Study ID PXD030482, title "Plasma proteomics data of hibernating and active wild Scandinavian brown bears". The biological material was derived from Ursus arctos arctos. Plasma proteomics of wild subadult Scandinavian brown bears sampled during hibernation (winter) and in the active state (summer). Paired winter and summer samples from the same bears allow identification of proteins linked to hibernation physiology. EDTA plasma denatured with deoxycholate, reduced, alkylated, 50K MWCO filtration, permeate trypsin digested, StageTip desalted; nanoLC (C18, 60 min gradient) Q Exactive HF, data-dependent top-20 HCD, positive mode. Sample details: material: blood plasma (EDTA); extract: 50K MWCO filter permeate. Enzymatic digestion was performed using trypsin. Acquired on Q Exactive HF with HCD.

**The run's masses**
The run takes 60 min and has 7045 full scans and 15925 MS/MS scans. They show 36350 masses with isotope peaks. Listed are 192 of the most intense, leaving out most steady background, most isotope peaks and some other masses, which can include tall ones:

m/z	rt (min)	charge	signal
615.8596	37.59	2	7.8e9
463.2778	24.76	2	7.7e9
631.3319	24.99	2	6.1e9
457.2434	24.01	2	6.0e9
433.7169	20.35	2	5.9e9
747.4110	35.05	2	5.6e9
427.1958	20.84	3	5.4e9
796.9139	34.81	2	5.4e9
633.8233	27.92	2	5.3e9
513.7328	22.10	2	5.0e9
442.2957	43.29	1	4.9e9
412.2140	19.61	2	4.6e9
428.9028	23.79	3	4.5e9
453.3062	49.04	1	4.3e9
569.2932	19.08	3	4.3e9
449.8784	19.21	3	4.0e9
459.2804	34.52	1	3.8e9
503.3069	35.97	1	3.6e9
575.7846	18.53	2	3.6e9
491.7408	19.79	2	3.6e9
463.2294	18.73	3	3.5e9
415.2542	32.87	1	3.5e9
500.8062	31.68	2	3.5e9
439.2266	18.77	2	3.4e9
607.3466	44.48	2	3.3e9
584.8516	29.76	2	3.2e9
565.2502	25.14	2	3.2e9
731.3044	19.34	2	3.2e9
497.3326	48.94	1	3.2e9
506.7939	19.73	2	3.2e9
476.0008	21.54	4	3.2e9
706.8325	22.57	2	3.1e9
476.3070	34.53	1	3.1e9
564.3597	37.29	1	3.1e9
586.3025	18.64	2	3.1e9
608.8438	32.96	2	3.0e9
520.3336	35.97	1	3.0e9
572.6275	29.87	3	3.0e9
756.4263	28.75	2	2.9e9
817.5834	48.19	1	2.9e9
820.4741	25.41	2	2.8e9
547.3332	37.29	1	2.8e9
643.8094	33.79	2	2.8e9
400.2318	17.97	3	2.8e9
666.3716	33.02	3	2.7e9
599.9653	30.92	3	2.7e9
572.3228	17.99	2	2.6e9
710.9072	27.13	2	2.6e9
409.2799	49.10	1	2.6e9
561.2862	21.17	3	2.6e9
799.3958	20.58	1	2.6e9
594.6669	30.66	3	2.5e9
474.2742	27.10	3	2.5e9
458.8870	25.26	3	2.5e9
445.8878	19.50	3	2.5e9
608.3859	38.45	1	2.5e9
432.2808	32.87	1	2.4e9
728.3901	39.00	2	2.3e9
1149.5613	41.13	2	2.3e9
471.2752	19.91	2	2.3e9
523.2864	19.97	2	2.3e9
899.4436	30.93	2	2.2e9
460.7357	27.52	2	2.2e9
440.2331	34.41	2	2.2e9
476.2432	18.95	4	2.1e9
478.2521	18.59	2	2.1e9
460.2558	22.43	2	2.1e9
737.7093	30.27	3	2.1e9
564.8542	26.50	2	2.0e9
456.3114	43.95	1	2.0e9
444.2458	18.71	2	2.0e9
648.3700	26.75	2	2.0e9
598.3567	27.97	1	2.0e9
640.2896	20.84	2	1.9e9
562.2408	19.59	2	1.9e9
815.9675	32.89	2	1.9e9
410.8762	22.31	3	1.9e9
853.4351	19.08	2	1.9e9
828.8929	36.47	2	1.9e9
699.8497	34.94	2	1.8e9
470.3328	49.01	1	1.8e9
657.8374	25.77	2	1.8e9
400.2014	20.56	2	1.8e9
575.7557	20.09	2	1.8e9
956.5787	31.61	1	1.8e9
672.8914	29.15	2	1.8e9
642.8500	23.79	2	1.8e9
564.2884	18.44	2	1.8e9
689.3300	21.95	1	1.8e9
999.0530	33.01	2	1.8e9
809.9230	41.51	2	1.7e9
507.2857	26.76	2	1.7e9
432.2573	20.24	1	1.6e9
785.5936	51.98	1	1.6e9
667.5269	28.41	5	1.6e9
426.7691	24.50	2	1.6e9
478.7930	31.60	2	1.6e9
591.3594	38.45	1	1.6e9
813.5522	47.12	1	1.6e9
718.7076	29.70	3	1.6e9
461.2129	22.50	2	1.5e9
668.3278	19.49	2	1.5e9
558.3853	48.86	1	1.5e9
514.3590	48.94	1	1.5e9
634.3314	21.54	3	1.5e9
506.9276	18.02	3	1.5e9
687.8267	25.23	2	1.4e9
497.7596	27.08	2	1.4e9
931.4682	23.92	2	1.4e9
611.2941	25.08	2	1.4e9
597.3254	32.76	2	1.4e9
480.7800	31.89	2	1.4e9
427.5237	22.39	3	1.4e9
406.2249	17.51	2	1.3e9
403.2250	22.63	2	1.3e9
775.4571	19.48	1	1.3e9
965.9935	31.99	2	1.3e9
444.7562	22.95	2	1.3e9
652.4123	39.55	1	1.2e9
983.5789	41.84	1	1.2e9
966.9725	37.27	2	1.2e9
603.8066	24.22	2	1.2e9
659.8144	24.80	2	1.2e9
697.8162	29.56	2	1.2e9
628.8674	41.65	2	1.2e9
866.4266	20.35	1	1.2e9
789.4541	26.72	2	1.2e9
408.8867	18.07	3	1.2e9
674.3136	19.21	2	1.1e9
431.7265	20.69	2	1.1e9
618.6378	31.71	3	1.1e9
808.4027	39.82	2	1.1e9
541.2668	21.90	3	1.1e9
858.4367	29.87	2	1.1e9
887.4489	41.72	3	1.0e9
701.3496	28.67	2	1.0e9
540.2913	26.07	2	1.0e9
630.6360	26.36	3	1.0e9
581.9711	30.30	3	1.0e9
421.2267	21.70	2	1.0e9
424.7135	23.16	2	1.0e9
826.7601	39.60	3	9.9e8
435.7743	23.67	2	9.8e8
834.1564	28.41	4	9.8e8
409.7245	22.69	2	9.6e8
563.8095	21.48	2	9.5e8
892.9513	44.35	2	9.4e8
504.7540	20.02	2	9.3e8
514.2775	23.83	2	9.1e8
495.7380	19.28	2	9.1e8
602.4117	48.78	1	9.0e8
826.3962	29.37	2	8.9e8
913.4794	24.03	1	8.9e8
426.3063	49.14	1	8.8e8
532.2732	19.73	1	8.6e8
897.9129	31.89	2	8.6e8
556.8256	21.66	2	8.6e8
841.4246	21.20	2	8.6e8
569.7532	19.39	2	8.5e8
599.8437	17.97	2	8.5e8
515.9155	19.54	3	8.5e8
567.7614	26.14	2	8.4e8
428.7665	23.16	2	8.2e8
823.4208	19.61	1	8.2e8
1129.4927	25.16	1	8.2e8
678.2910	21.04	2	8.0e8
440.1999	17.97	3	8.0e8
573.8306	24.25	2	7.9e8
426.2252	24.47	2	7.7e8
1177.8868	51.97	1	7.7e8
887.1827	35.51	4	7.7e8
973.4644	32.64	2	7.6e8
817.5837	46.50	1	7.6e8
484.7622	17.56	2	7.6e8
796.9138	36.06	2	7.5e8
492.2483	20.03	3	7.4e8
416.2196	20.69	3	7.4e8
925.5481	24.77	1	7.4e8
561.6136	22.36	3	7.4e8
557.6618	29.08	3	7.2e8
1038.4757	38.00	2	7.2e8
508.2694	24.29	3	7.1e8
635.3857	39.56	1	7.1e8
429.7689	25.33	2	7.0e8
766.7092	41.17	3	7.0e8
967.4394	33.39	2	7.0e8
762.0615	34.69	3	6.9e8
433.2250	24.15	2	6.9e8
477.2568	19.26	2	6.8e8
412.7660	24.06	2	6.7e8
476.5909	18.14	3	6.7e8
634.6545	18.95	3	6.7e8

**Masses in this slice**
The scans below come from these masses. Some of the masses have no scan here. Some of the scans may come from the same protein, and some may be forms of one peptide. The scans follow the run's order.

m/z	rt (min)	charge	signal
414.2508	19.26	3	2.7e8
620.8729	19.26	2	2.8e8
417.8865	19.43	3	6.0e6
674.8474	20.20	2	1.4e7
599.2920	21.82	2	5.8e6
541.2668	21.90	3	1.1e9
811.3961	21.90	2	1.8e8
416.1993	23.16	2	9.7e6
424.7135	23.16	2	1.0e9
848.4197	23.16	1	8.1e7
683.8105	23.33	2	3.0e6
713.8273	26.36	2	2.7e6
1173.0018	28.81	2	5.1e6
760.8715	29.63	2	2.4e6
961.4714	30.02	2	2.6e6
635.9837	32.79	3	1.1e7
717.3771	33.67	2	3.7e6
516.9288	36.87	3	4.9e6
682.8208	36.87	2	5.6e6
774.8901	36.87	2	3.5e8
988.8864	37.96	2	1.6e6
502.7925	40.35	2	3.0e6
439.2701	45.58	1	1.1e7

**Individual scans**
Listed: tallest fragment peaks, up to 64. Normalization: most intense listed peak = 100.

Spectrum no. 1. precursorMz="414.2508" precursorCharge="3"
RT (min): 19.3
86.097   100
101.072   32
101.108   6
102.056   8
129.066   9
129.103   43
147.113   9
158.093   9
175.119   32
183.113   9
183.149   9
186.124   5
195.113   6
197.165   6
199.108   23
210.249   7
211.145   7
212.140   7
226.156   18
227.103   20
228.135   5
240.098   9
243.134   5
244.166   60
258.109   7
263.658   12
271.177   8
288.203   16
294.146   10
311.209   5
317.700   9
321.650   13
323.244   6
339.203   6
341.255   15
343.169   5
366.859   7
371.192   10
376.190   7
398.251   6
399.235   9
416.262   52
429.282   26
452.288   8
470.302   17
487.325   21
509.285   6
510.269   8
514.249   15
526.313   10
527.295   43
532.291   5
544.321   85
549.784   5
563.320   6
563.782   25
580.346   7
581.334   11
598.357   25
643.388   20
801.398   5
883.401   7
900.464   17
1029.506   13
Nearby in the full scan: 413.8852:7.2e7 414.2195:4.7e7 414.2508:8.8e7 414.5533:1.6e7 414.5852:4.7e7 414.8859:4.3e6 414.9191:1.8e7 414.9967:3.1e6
Matches:
1. KVIEQVQQIR (99%)
Source protein: Fibrinogen alpha chain (A0A452RFM8, Ursus americanus)
Ions assigned: 86.097: L/I immonium; 101.072: Q immonium; 101.108: a1; 102.056: E immonium; 158.093: y1-17; 175.119: y1; 211.145: b2-17; 228.135: internal-QV; 240.098: internal-EQ-18; 243.134: internal-IE; 258.109: internal-EQ; 271.177: y2-17; 288.203: y2; 323.244: b3-18; 341.255: b3; 371.192: internal-IEQ; 398.251: y3-18; 399.235: y3-17; 416.262: y3; 452.288: b4-18; 470.302: b4; 526.313: y4-18; 527.295: y4-17; 544.321: y4; 580.346: b5-18; 581.334: b5-17; 598.357: b5; 643.388: y5

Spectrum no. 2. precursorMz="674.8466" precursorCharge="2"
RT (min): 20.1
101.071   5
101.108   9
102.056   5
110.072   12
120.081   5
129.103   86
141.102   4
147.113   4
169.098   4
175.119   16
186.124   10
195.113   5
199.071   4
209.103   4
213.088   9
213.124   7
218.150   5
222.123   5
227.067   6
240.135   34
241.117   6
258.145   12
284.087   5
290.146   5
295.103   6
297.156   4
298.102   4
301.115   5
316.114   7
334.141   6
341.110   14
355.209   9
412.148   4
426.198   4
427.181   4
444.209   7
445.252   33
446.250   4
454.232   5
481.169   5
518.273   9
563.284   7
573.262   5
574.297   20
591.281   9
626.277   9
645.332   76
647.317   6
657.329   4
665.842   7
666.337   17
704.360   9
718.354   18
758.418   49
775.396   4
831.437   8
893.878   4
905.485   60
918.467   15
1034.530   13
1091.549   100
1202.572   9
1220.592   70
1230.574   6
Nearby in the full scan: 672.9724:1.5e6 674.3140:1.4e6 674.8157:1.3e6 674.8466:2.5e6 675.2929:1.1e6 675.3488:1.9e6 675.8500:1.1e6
Matches:
1. KEGEFIAEGGGVR (99%)
Source protein: Fibrinogen alpha chain (A0A452RFM8, Ursus americanus)
Ions assigned: 101.108: a1; 102.056: E immonium; 120.081: F immonium; 175.119: y1; 240.135: b2-18; 241.117: b2-17; 258.145: b2; 297.156: b3-18; 298.102: internal-EGE-18; 301.115: internal-EGGG; 316.114: internal-EGE; 334.141: internal-GEF; 426.198: b4-18; 427.181: b4-17; 444.209: b4; 445.252: y5; 563.284: a5; 573.262: b5-18; 574.297: y6; 591.281: b5; 645.332: y7; 665.842: parent-18(2+); 666.337: parent-17(2+); 704.360: b6; 758.418: y8; 775.396: b7; 905.485: y9; 1034.530: y10; 1091.549: y11; 1202.572: y12-18; 1220.592: y12

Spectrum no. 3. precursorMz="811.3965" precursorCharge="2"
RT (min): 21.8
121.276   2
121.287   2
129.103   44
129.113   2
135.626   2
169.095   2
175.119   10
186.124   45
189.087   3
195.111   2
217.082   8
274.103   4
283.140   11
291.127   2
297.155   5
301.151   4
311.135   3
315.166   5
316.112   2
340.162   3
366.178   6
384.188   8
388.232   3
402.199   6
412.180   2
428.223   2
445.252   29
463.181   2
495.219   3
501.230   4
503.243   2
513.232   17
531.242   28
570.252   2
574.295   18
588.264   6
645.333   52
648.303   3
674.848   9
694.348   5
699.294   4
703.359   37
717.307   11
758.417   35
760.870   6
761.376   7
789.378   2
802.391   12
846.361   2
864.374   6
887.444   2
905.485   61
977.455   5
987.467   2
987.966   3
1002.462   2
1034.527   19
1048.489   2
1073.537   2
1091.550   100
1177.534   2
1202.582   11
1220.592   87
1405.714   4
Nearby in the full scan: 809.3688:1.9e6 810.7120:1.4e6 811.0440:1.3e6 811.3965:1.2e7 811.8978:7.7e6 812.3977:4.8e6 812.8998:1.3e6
Against scan 2, the neutral mass is about 273.10 Da heavier. The peaks in common include that scan's y5, y6, y7, y8, y9, y10, y11 and y12. Moved by the same mass: scan 2's b2 to 531.242 (b5 here), b4 to 717.307 (b7 here), b5 to 864.374 (b8 here), b6 to 977.455 (b9 here), b7 to 1048.489 (b10 here).
Matches:
1. TDGKEGEFIAEGGGVR (99%)
Source protein: Fibrinogen alpha chain (A0A452RFM8, Ursus americanus)
Ions assigned: 129.113: R immonium; 175.119: y1; 186.124: internal-GK; 189.087: a2; 217.082: b2; 274.103: b3; 297.155: internal-GKE-18; 301.151: internal-DGK; 315.166: internal-GKE; 316.112: internal-EGE; 384.188: b4-18; 388.232: y4; 402.199: b4; 428.223: y5-17; 445.252: y5; 463.181: internal-EGEF; 503.243: a5; 513.232: b5-18; 531.242: b5; 570.252: b6-18; 574.295: y6; 588.264: b6; 645.333: y7; 674.848: y13(2+); 694.348: y14-18(2+); 699.294: b7-18; 703.359: y14(2+); 717.307: b7; 758.417: y8; 760.870: y15(2+); 761.376: y15(2+) M+1; 802.391: parent-18(2+); 846.361: b8-18; 864.374: b8; 905.485: y9; 977.455: b9; 1034.527: y10; 1048.489: b10; 1073.537: y11-18; 1091.550: y11; 1177.534: b11; 1202.582: y12-18; 1220.592: y12; 1405.714: y14

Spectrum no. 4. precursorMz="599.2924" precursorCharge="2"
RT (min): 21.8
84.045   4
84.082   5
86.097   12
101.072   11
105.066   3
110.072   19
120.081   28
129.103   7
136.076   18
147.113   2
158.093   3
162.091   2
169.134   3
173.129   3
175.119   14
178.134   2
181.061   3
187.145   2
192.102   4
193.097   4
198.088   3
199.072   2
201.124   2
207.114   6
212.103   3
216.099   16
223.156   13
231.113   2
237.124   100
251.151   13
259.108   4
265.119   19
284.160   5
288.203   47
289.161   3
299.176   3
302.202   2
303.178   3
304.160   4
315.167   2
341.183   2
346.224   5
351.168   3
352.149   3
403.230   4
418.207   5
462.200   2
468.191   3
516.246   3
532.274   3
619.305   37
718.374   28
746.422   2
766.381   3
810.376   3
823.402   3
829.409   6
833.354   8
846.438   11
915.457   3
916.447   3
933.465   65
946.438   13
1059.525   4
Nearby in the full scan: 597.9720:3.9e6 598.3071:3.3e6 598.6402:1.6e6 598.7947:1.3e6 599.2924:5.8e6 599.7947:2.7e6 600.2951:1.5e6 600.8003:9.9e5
Matches:
1. TYSQVSEDLR (99%)
Source protein: Fibrinogen alpha chain (A0A452RFM8, Ursus americanus)
Ions assigned: 84.045: E-18 immonium; 86.097: L/I immonium; 101.072: Q immonium; 136.076: Y immonium; 158.093: y1-17; 175.119: y1; 198.088: internal-SQ-18; 216.099: internal-SQ; 237.124: a2; 265.119: b2; 288.203: y2; 315.167: internal-SQV; 352.149: b3; 403.230: y3; 462.200: b4-18; 532.274: y4; 619.305: y5; 718.374: y6; 829.409: y7-17; 846.438: y7; 915.457: y8-18; 916.447: y8-17; 933.465: y8

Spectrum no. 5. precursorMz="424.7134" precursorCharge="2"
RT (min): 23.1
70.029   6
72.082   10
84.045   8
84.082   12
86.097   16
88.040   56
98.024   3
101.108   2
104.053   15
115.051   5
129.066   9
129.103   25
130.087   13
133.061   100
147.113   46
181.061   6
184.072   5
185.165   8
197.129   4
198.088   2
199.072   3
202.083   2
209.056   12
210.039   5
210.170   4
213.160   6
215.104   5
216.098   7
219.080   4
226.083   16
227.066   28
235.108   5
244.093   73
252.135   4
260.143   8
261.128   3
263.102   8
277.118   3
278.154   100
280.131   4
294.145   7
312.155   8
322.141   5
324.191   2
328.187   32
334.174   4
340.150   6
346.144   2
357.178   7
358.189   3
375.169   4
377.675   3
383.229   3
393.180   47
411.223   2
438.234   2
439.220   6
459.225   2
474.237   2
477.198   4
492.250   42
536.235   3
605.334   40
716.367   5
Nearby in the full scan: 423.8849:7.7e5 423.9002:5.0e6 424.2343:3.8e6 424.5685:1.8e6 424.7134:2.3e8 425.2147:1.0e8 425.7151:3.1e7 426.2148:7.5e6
Matches:
1. DQLVDMK (99%)
Source protein: Fibrinogen alpha chain (A0A452RFM8, Ursus americanus)
Ions assigned: 72.082: V immonium; 84.045: Q-17 immonium; 84.082: K-17 immonium; 86.097: L/I immonium; 88.040: a1; 101.108: K immonium; 104.053: M immonium; 129.103: y1-18; 130.087: y1-17; 147.113: y1; 185.165: internal-LV-28; 213.160: internal-LV; 215.104: internal-VD; 216.098: a2; 226.083: b2-18; 227.066: b2-17; 244.093: b2; 260.143: y2-18; 261.128: y2-17; 278.154: y2; 328.187: internal-LVD; 340.150: b3-17; 346.144: internal-VDM; 357.178: b3; 375.169: y3-18; 393.180: y3; 438.234: b4-18; 439.220: b4-17; 459.225: internal-LVDM; 474.237: y4-18; 492.250: y4; 605.334: y5; 716.367: y6-17

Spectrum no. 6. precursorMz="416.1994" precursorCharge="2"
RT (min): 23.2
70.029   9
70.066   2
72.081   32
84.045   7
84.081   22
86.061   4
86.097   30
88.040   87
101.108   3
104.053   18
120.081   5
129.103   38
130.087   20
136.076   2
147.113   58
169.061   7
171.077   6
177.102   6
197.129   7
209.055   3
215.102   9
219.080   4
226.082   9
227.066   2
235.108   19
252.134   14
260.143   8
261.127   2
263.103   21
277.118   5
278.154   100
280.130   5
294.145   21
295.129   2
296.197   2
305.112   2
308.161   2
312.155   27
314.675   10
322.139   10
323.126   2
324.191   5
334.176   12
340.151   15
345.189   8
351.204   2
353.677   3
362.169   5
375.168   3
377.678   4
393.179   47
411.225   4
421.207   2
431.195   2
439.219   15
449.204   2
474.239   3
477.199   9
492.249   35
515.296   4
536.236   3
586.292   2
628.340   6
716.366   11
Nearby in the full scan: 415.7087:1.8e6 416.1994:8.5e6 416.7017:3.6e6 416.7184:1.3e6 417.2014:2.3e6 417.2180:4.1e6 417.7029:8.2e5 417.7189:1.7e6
Relative to scan 5, the neutral mass is about 17.03 Da lighter. The peaks in common include that scan's y1, y2, y3 and y4. Moved by the same mass: that scan's b2 to 227.066, b3 to 340.151.
Matches:
1. DQ[Ammonia-loss]LVDMK (65%)
2. something unlisted (35%)
Source protein: Fibrinogen alpha chain (A0A452RFM8, Ursus americanus), if the peptide is right
Ions assigned: 72.081: V immonium; 84.081: K-17 immonium; 86.097: L/I immonium; 88.040: a1; 101.108: K immonium; 104.053: M immonium; 129.103: y1-18; 130.087: y1-17; 147.113: y1; 209.055: b2-18; 215.102: internal-VD; 227.066: b2; 260.143: y2-18; 261.127: y2-17; 278.154: y2; 312.155: a3; 322.139: b3-18; 323.126: b3-17; 324.191: internal-Q[Ammonia-loss]LV; 340.151: b3; 375.168: y3-18; 393.179: y3; 411.225: a4; 421.207: b4-18; 439.219: b4; 474.239: y4-18; 492.249: y4; 536.236: b5-18; 716.366: y6

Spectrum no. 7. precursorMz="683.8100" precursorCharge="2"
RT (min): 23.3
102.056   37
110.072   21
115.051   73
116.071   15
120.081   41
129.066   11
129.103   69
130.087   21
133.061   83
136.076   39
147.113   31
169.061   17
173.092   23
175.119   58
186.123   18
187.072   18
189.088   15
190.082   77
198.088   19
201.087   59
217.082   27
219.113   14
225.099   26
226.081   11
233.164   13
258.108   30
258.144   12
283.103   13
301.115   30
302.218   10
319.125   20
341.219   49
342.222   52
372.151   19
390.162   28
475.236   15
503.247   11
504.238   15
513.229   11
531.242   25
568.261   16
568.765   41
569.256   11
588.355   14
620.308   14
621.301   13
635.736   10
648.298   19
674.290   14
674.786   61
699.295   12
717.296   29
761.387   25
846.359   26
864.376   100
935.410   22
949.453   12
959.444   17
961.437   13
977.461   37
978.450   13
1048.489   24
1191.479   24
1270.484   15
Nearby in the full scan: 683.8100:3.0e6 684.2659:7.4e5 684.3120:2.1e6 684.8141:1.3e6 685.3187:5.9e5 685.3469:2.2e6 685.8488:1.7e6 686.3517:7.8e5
Relative to scan 3, this peptide measures about 255.17 Da lighter. Recurring here: that scan's b2, b5, b8, b9 and b10. Moved by the same mass: that scan's y4 to 133.061 (y2 here), y5 to 190.082 (y3 here), y6 to 319.125 (y4 here), y7 to 390.162 (y5 here), y8 to 503.247 (y6 here).
Matches:
1. TDGKEGEFIAEGGG (99%)
Source protein: Fibrinogen alpha chain (A0A452RFM8, Ursus americanus)
Ions assigned: 102.056: E immonium; 115.051: y2-18; 120.081: F immonium; 133.061: y2; 189.088: a2; 190.082: y3; 217.082: b2; 258.108: internal-AEG; 301.115: y4-18; 319.125: y4; 372.151: y5-18; 390.162: y5; 503.247: y6; 513.229: b5-18; 531.242: b5; 699.295: b7-18; 846.359: b8-18; 864.376: b8; 959.444: b9-18; 977.461: b9; 1048.489: b10

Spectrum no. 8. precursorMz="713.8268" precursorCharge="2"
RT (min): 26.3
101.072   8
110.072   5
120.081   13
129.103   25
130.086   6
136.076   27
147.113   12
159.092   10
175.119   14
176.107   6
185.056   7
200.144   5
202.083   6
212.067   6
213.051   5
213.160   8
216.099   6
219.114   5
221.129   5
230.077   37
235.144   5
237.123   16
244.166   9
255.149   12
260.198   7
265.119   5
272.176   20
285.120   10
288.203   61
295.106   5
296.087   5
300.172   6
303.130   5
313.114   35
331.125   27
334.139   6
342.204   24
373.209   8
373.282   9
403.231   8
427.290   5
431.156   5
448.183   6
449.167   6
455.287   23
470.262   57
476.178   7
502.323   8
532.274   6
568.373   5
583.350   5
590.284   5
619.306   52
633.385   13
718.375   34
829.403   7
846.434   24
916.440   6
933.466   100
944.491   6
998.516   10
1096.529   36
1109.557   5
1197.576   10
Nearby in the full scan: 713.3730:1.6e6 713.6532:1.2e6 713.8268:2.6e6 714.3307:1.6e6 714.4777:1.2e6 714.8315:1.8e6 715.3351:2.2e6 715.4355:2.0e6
Against scan 4, this peptide measures about 229.07 Da heavier. The peaks in common include scan 4's y1, y2, y3, y4, y5, y6, y7 and y8.
Matches:
1. DNTYSQVSEDLR (99%)
Source protein: Fibrinogen alpha chain (A0A452RFM8, Ursus americanus)
Ions assigned: 101.072: Q immonium; 136.076: Y immonium; 175.119: y1; 202.083: a2; 212.067: b2-18; 213.051: b2-17; 216.099: internal-NT; 230.077: b2; 237.123: internal-TY-28; 265.119: internal-TY; 288.203: y2; 303.130: a3; 313.114: b3-18; 331.125: b3; 403.231: y3; 476.178: b4-18; 532.274: y4; 590.284: y10-18(2+); 619.306: y5; 718.375: y6; 829.403: y7-17; 846.434: y7; 916.440: y8-17; 933.466: y8; 1096.529: y9; 1197.576: y10

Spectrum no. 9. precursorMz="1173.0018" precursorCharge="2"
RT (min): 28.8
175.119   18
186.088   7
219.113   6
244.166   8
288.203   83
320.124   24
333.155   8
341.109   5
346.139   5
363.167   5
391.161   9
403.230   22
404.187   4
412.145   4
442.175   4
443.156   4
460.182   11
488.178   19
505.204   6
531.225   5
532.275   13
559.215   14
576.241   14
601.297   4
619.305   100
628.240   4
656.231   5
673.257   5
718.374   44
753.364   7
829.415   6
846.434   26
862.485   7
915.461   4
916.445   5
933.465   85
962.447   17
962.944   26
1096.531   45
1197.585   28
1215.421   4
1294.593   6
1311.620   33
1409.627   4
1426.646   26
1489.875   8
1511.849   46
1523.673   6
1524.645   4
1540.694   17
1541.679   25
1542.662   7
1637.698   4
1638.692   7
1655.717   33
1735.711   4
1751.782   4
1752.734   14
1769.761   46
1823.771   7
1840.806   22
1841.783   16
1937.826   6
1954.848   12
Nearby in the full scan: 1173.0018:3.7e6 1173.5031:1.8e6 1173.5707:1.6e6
Compared with scan 8, this peptide measures about 918.35 Da heavier. Recurring here: scan 8's y3, y4, y5, y6, y7, y8, y9 and y10.
Matches:
1. GDFANANNN[Deamidated]DNTYSQVSEDLR (80%)
2. GDFANANN[Deamidated]NDNTYSQVSEDLR (15%)
Localization is not certain.
Source protein: Fibrinogen alpha chain (A0A452RFM8, Ursus americanus)
Ions assigned (best match): 175.119: y1; 186.088: internal-AN; 219.113: internal-FA; 288.203: y2; 320.124: b3; 333.155: internal-FAN; 363.167: a4; 391.161: b4; 403.230: y3; 488.178: b5-17; 505.204: b5; 532.275: y4; 559.215: b6-17; 576.241: b6; 601.297: y5-18; 619.305: y5; 673.257: b7-17; 718.374: y6; 846.434: y7; 915.461: y8-18; 916.445: y8-17; 933.465: y8; 1096.531: y9; 1197.585: y10; 1294.593: y11-17; 1311.620: y11; 1409.627: y12-17; 1426.646: y12; 1523.673: y13-18; 1524.645: y13-17; 1541.679: y13; 1637.698: y14-18; 1638.692: y14-17; 1655.717: y14; 1752.734: y15-17; 1769.761: y15; 1823.771: y16-17; 1840.806: y16; 1937.826: y17-17; 1954.848: y17

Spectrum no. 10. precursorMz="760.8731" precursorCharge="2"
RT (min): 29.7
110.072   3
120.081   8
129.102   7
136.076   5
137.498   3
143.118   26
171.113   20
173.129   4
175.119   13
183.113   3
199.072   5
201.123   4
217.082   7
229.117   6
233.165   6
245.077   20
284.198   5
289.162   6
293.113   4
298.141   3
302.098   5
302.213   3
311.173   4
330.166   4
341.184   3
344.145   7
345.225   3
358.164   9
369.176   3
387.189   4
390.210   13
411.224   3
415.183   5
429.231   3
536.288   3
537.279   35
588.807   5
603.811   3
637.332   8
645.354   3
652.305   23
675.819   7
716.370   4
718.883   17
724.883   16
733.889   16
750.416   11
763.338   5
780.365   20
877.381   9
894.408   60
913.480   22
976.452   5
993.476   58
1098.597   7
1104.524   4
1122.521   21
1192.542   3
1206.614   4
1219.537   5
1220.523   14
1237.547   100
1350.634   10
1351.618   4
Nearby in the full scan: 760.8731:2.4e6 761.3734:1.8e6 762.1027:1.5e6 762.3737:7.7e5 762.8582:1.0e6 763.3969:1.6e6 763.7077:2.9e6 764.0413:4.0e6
Matches:
1. GLIDEVNQDFTNR (99%)
Source protein: Fibrinogen alpha chain (A0A452RFM8, Ursus americanus)
Ions assigned: 120.081: F immonium; 143.118: a2; 171.113: b2; 175.119: y1; 201.123: internal-ID-28; 217.082: internal-DE-28; 229.117: internal-ID; 245.077: internal-DE; 284.198: b3; 289.162: y2; 344.145: internal-DEV; 358.164: internal-IDE; 390.210: y3; 537.279: y4; 652.305: y5; 675.819: y11(2+); 763.338: y6-17; 780.365: y6; 877.381: y7-17; 894.408: y7; 976.452: y8-17; 993.476: y8; 1122.521: y9; 1219.537: y10-18; 1220.523: y10-17; 1237.547: y10; 1350.634: y11

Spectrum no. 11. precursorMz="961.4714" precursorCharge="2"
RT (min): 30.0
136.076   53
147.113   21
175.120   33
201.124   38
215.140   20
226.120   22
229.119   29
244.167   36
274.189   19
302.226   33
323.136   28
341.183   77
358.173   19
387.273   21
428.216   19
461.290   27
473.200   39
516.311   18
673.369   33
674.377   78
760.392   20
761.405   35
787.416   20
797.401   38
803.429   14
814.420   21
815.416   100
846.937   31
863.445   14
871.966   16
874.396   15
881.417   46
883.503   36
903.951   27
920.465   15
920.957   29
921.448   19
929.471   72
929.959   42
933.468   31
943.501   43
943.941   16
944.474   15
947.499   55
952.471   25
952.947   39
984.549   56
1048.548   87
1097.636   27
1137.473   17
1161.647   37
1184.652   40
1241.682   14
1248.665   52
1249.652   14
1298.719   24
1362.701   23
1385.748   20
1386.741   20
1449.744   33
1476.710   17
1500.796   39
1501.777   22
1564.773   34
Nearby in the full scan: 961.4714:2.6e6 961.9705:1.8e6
Matches:
1. N[Deamidated]NKDSNSLTGNIM[Oxidation]EIVR (60%)
2. NN[Deamidated]KDSNSLTGNIM[Oxidation]EIVR (40%)
Localization is not certain.
Source protein: Fibrinogen alpha chain (A0A452RFM8, Ursus americanus)
Ions assigned (best match): 175.120: y1; 274.189: y2; 358.173: b3; 387.273: y3; 473.200: b4; 516.311: y4; 846.937: y15(2+); 874.396: b8; 883.503: y8-64; 903.951: y16(2+); 929.471: parent-64(2+); 947.499: y8; 952.471: parent-18(2+); 984.549: y9-64; 1048.548: y9; 1097.636: y10-64; 1161.647: y10; 1248.665: y11; 1298.719: y12-64; 1362.701: y12; 1385.748: y13-64; 1386.741: y13-64 M+1; 1449.744: y13; 1564.773: y14

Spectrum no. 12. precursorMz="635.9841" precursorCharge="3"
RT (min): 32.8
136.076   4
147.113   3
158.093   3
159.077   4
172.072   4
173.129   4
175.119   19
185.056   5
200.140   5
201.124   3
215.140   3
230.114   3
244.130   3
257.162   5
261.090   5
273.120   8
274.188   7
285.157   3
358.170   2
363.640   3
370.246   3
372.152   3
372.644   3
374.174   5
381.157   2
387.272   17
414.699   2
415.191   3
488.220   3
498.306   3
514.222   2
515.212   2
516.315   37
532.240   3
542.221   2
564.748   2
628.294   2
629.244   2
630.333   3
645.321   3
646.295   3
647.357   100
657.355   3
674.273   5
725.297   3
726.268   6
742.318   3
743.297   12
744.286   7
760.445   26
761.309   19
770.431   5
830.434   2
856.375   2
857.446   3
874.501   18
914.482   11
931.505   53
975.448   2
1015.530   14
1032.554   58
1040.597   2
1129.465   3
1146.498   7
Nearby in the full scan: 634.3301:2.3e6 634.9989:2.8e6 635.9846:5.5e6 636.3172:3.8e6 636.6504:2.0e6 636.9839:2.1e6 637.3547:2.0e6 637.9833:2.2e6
Matches:
1. N[Deamidated]NKDSNSLTGNIMEIVR (55%)
2. NN[Deamidated]KDSNSLTGNIMEIVR (40%)
Localization is not certain.
Source protein: Fibrinogen alpha chain (A0A452RFM8, Ursus americanus)
Ions assigned (best match): 158.093: y1-17; 159.077: internal-TG; 172.072: internal-GN; 173.129: internal-SL-28; 175.119: y1; 201.124: internal-SL; 215.140: internal-LT; 244.130: internal-KD; 257.162: y2-17; 261.090: internal-ME; 273.120: internal-TGN; 274.188: y2; 285.157: internal-GNI; 358.170: b3; 370.246: y3-17; 372.152: b7-18(2+); 372.644: b7-17(2+); 374.174: internal-IME; 381.157: b7(2+); 387.272: y3; 488.220: b9(2+); 498.306: y4-18; 516.315: y4; 542.221: b5-18; 564.748: b11-18(2+); 630.333: y5-17; 647.357: y5; 674.273: b6; 743.297: b7-18; 744.286: b7-17; 760.445: y6; 761.309: b7; 856.375: b8-18; 914.482: y8-17; 931.505: y8; 975.448: b9; 1015.530: y9-17; 1032.554: y9; 1146.498: b11

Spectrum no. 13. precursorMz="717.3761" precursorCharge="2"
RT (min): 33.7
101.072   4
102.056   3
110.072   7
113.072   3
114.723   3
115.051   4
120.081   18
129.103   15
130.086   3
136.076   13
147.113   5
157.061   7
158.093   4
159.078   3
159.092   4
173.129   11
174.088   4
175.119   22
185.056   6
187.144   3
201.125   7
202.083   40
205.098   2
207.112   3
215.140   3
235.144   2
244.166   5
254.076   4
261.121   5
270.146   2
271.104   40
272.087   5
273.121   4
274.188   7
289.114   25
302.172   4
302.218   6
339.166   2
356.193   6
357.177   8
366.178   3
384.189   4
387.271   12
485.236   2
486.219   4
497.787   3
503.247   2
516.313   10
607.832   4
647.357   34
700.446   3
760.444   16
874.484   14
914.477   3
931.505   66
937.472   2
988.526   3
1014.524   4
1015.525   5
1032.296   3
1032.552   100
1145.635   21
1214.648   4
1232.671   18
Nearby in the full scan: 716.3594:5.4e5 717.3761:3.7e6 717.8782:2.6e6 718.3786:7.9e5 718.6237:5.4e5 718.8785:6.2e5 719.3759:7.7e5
Matches:
1. SNSLTGNIMEIVR (99%)
Source protein: Fibrinogen alpha chain (A0A452RFM8, Ursus americanus)
Ions assigned: 102.056: E immonium; 158.093: y1-17; 159.078: internal-TG; 173.129: internal-SL-28; 174.088: a2; 175.119: y1; 185.056: b2-17; 187.144: internal-LT-28; 201.125: internal-SL; 202.083: b2; 215.140: internal-LT; 261.121: a3; 271.104: b3-18; 272.087: b3-17; 273.121: internal-TGN; 274.188: y2; 289.114: b3; 302.172: internal-SLT; 384.189: b4-18; 387.271: y3; 485.236: b5-18; 486.219: b5-17; 503.247: b5; 516.313: y4; 607.832: y11-18(2+); 647.357: y5; 760.444: y6; 874.484: y7; 914.477: y8-17; 931.505: y8; 1015.525: y9-17; 1032.552: y9; 1145.635: y10; 1214.648: y11-18; 1232.671: y11

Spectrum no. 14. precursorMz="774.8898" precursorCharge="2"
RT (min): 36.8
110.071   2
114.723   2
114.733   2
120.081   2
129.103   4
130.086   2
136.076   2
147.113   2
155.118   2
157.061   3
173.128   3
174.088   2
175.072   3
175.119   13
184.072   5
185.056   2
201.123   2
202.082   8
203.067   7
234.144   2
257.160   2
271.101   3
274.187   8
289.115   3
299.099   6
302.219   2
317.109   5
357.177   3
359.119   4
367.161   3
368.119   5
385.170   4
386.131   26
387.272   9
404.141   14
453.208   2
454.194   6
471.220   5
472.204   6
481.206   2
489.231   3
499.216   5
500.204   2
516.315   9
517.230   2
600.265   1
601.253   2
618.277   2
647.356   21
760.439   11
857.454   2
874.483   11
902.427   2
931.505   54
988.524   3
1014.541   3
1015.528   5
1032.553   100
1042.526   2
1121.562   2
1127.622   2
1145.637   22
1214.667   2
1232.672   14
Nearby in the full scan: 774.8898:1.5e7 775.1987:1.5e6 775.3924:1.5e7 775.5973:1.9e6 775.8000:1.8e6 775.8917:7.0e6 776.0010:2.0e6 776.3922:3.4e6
Relative to scan 13, the neutral mass is about 115.03 Da heavier. Shared peaks include scan 13's y4, y5, y6, y7, y8, y9, y10 and y11. Moved by the same mass: scan 13's b2 to 317.109 (b3 here), b3 to 404.141 (b4 here), b5 to 618.277 (b6 here).
Matches:
1. DSNSLTGNIMEIVR (99%)
Source protein: Fibrinogen alpha chain (A0A452RFM8, Ursus americanus)
Ions assigned: 173.128: internal-SL-28; 174.088: internal-SN-28; 175.072: a2; 175.119: y1; 184.072: internal-SN-18; 185.056: b2-18; 201.123: internal-SL; 202.082: internal-SN; 203.067: b2; 257.160: y2-17; 274.187: y2; 289.115: a3; 299.099: b3-18; 317.109: b3; 386.131: b4-18; 387.272: y3; 404.141: b4; 489.231: a5; 499.216: b5-18; 500.204: b5-17; 516.315: y4; 517.230: b5; 600.265: b6-18; 601.253: b6-17; 618.277: b6; 647.356: y5; 760.439: y6; 857.454: y7-17; 874.483: y7; 902.427: b9; 931.505: y8; 1014.541: y9-18; 1015.528: y9-17; 1032.553: y9; 1127.622: y10-18; 1145.637: y10; 1214.667: y11-18; 1232.672: y11

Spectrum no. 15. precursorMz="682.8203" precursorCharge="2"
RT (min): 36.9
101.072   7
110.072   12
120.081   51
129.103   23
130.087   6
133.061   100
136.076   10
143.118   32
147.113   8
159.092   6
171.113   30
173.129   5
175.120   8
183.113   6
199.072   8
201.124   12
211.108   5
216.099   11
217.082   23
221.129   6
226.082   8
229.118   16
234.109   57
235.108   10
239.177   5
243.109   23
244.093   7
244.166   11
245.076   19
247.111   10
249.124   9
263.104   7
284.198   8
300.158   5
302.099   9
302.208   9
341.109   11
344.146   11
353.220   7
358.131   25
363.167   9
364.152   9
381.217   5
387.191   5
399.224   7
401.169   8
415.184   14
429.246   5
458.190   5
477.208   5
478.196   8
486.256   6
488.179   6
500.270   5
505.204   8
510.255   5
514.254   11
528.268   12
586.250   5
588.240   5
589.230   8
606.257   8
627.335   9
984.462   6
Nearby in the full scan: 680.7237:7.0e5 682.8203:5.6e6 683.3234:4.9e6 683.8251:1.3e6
Against scan 10, this peptide measures about 156.11 Da lighter. Shared peaks include scan 10's b2 and b3. Moved by the same mass: that scan's y2 to 133.061 (y1 here), y3 to 234.109 (y2 here).
Matches:
1. GLIDEVNQDFTN (99%)
Source protein: Fibrinogen alpha chain (A0A452RFM8, Ursus americanus)
Ions assigned: 101.072: Q immonium; 120.081: F immonium; 133.061: y1; 143.118: a2; 171.113: b2; 201.124: internal-ID-28; 216.099: y2-18; 217.082: y2-17; 221.129: internal-FT-28; 229.118: internal-ID; 234.109: y2; 235.108: internal-DF-28; 243.109: internal-NQ; 244.093: internal-QD; 245.076: internal-DE; 249.124: internal-FT; 263.104: internal-DF; 284.198: b3; 344.146: internal-DEV; 363.167: y3-18; 364.152: y3-17; 381.217: b4-18; 399.224: b4; 458.190: internal-DEVN; 478.196: y4-18; 500.270: a5; 505.204: internal-NQDF; 510.255: b5-18; 528.268: b5; 606.257: y5-18; 627.335: b6; 984.462: b9

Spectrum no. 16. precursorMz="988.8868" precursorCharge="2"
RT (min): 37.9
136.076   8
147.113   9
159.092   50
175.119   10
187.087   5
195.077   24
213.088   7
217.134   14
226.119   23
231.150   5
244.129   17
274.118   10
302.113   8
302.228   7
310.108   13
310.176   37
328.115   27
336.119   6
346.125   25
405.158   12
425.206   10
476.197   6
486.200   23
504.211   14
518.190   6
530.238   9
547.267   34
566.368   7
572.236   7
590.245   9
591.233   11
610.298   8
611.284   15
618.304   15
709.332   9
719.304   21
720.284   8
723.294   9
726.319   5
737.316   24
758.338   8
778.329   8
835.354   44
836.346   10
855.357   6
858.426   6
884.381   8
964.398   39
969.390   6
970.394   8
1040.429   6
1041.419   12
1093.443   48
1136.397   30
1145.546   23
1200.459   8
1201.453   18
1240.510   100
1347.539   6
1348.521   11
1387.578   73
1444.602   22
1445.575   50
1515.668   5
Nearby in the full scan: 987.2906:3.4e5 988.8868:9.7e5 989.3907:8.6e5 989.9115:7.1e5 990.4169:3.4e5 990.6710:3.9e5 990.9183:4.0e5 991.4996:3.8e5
Matches:
1. ETDWPFC[Carbamidomethyl]ADEDWN[Deamidated]YK (99%)
Source protein: Fibrinogen alpha chain (A0A452RFM8, Ursus americanus)
Ions assigned: 136.076: Y immonium; 147.113: y1; 159.092: W immonium; 213.088: b2-18; 310.176: y2; 328.115: b3-18; 346.125: b3; 405.158: internal-PFC[Carbamidomethyl]; 425.206: y3; 476.197: internal-PFC[Carbamidomethyl]A; 611.284: y4; 723.294: y11(2+); 726.319: y5; 855.357: y6; 970.394: y7; 1041.419: y8; 1201.453: y9; 1348.521: y10; 1445.575: y11

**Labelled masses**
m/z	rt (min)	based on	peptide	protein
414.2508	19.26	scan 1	KVIEQVQQIR	Fibrinogen alpha chain (A0A452RFM8)
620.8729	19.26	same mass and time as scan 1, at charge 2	KVIEQVQQIR	Fibrinogen alpha chain (A0A452RFM8)
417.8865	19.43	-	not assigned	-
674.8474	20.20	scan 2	KEGEFIAEGGGVR	Fibrinogen alpha chain (A0A452RFM8)
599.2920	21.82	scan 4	TYSQVSEDLR	Fibrinogen alpha chain (A0A452RFM8)
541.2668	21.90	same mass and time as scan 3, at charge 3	TDGKEGEFIAEGGGVR	Fibrinogen alpha chain (A0A452RFM8)
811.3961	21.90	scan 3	TDGKEGEFIAEGGGVR	Fibrinogen alpha chain (A0A452RFM8)
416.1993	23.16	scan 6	DQ[Ammonia-loss]LVDMK (uncertain)	Fibrinogen alpha chain (A0A452RFM8), if the peptide is right
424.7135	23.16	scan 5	DQLVDMK	Fibrinogen alpha chain (A0A452RFM8)
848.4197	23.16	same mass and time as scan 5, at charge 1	DQLVDMK	Fibrinogen alpha chain (A0A452RFM8)
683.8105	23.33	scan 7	TDGKEGEFIAEGGG	Fibrinogen alpha chain (A0A452RFM8)
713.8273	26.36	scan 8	DNTYSQVSEDLR	Fibrinogen alpha chain (A0A452RFM8)
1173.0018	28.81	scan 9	GDFANANNN[Deamidated]DNTYSQVSEDLR (site uncertain)	Fibrinogen alpha chain (A0A452RFM8)
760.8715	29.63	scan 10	GLIDEVNQDFTNR	Fibrinogen alpha chain (A0A452RFM8)
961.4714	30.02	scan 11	N[Deamidated]NKDSNSLTGNIM[Oxidation]EIVR (site uncertain)	Fibrinogen alpha chain (A0A452RFM8)
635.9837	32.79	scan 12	N[Deamidated]NKDSNSLTGNIMEIVR (site uncertain)	Fibrinogen alpha chain (A0A452RFM8)
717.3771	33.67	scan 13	SNSLTGNIMEIVR	Fibrinogen alpha chain (A0A452RFM8)
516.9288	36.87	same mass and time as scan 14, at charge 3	DSNSLTGNIMEIVR	Fibrinogen alpha chain (A0A452RFM8)
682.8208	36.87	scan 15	GLIDEVNQDFTN	Fibrinogen alpha chain (A0A452RFM8)
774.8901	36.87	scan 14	DSNSLTGNIMEIVR	Fibrinogen alpha chain (A0A452RFM8)
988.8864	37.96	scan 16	ETDWPFC[Carbamidomethyl]ADEDWN[Deamidated]YK	Fibrinogen alpha chain (A0A452RFM8)
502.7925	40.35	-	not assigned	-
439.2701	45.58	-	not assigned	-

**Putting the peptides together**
- Scans 1, 2, 3, 4, 5, 7, 8, 9, 10, 11, 12, 13, 14, 15 and 16: 14 peptides of Fibrinogen alpha chain (A0A452RFM8, Ursus americanus). These scans cover residues 20-35, 49-63, 72-84, 98-135, 144-153 and 161-167 of its 1064 residues. Scan 6 may belong here too.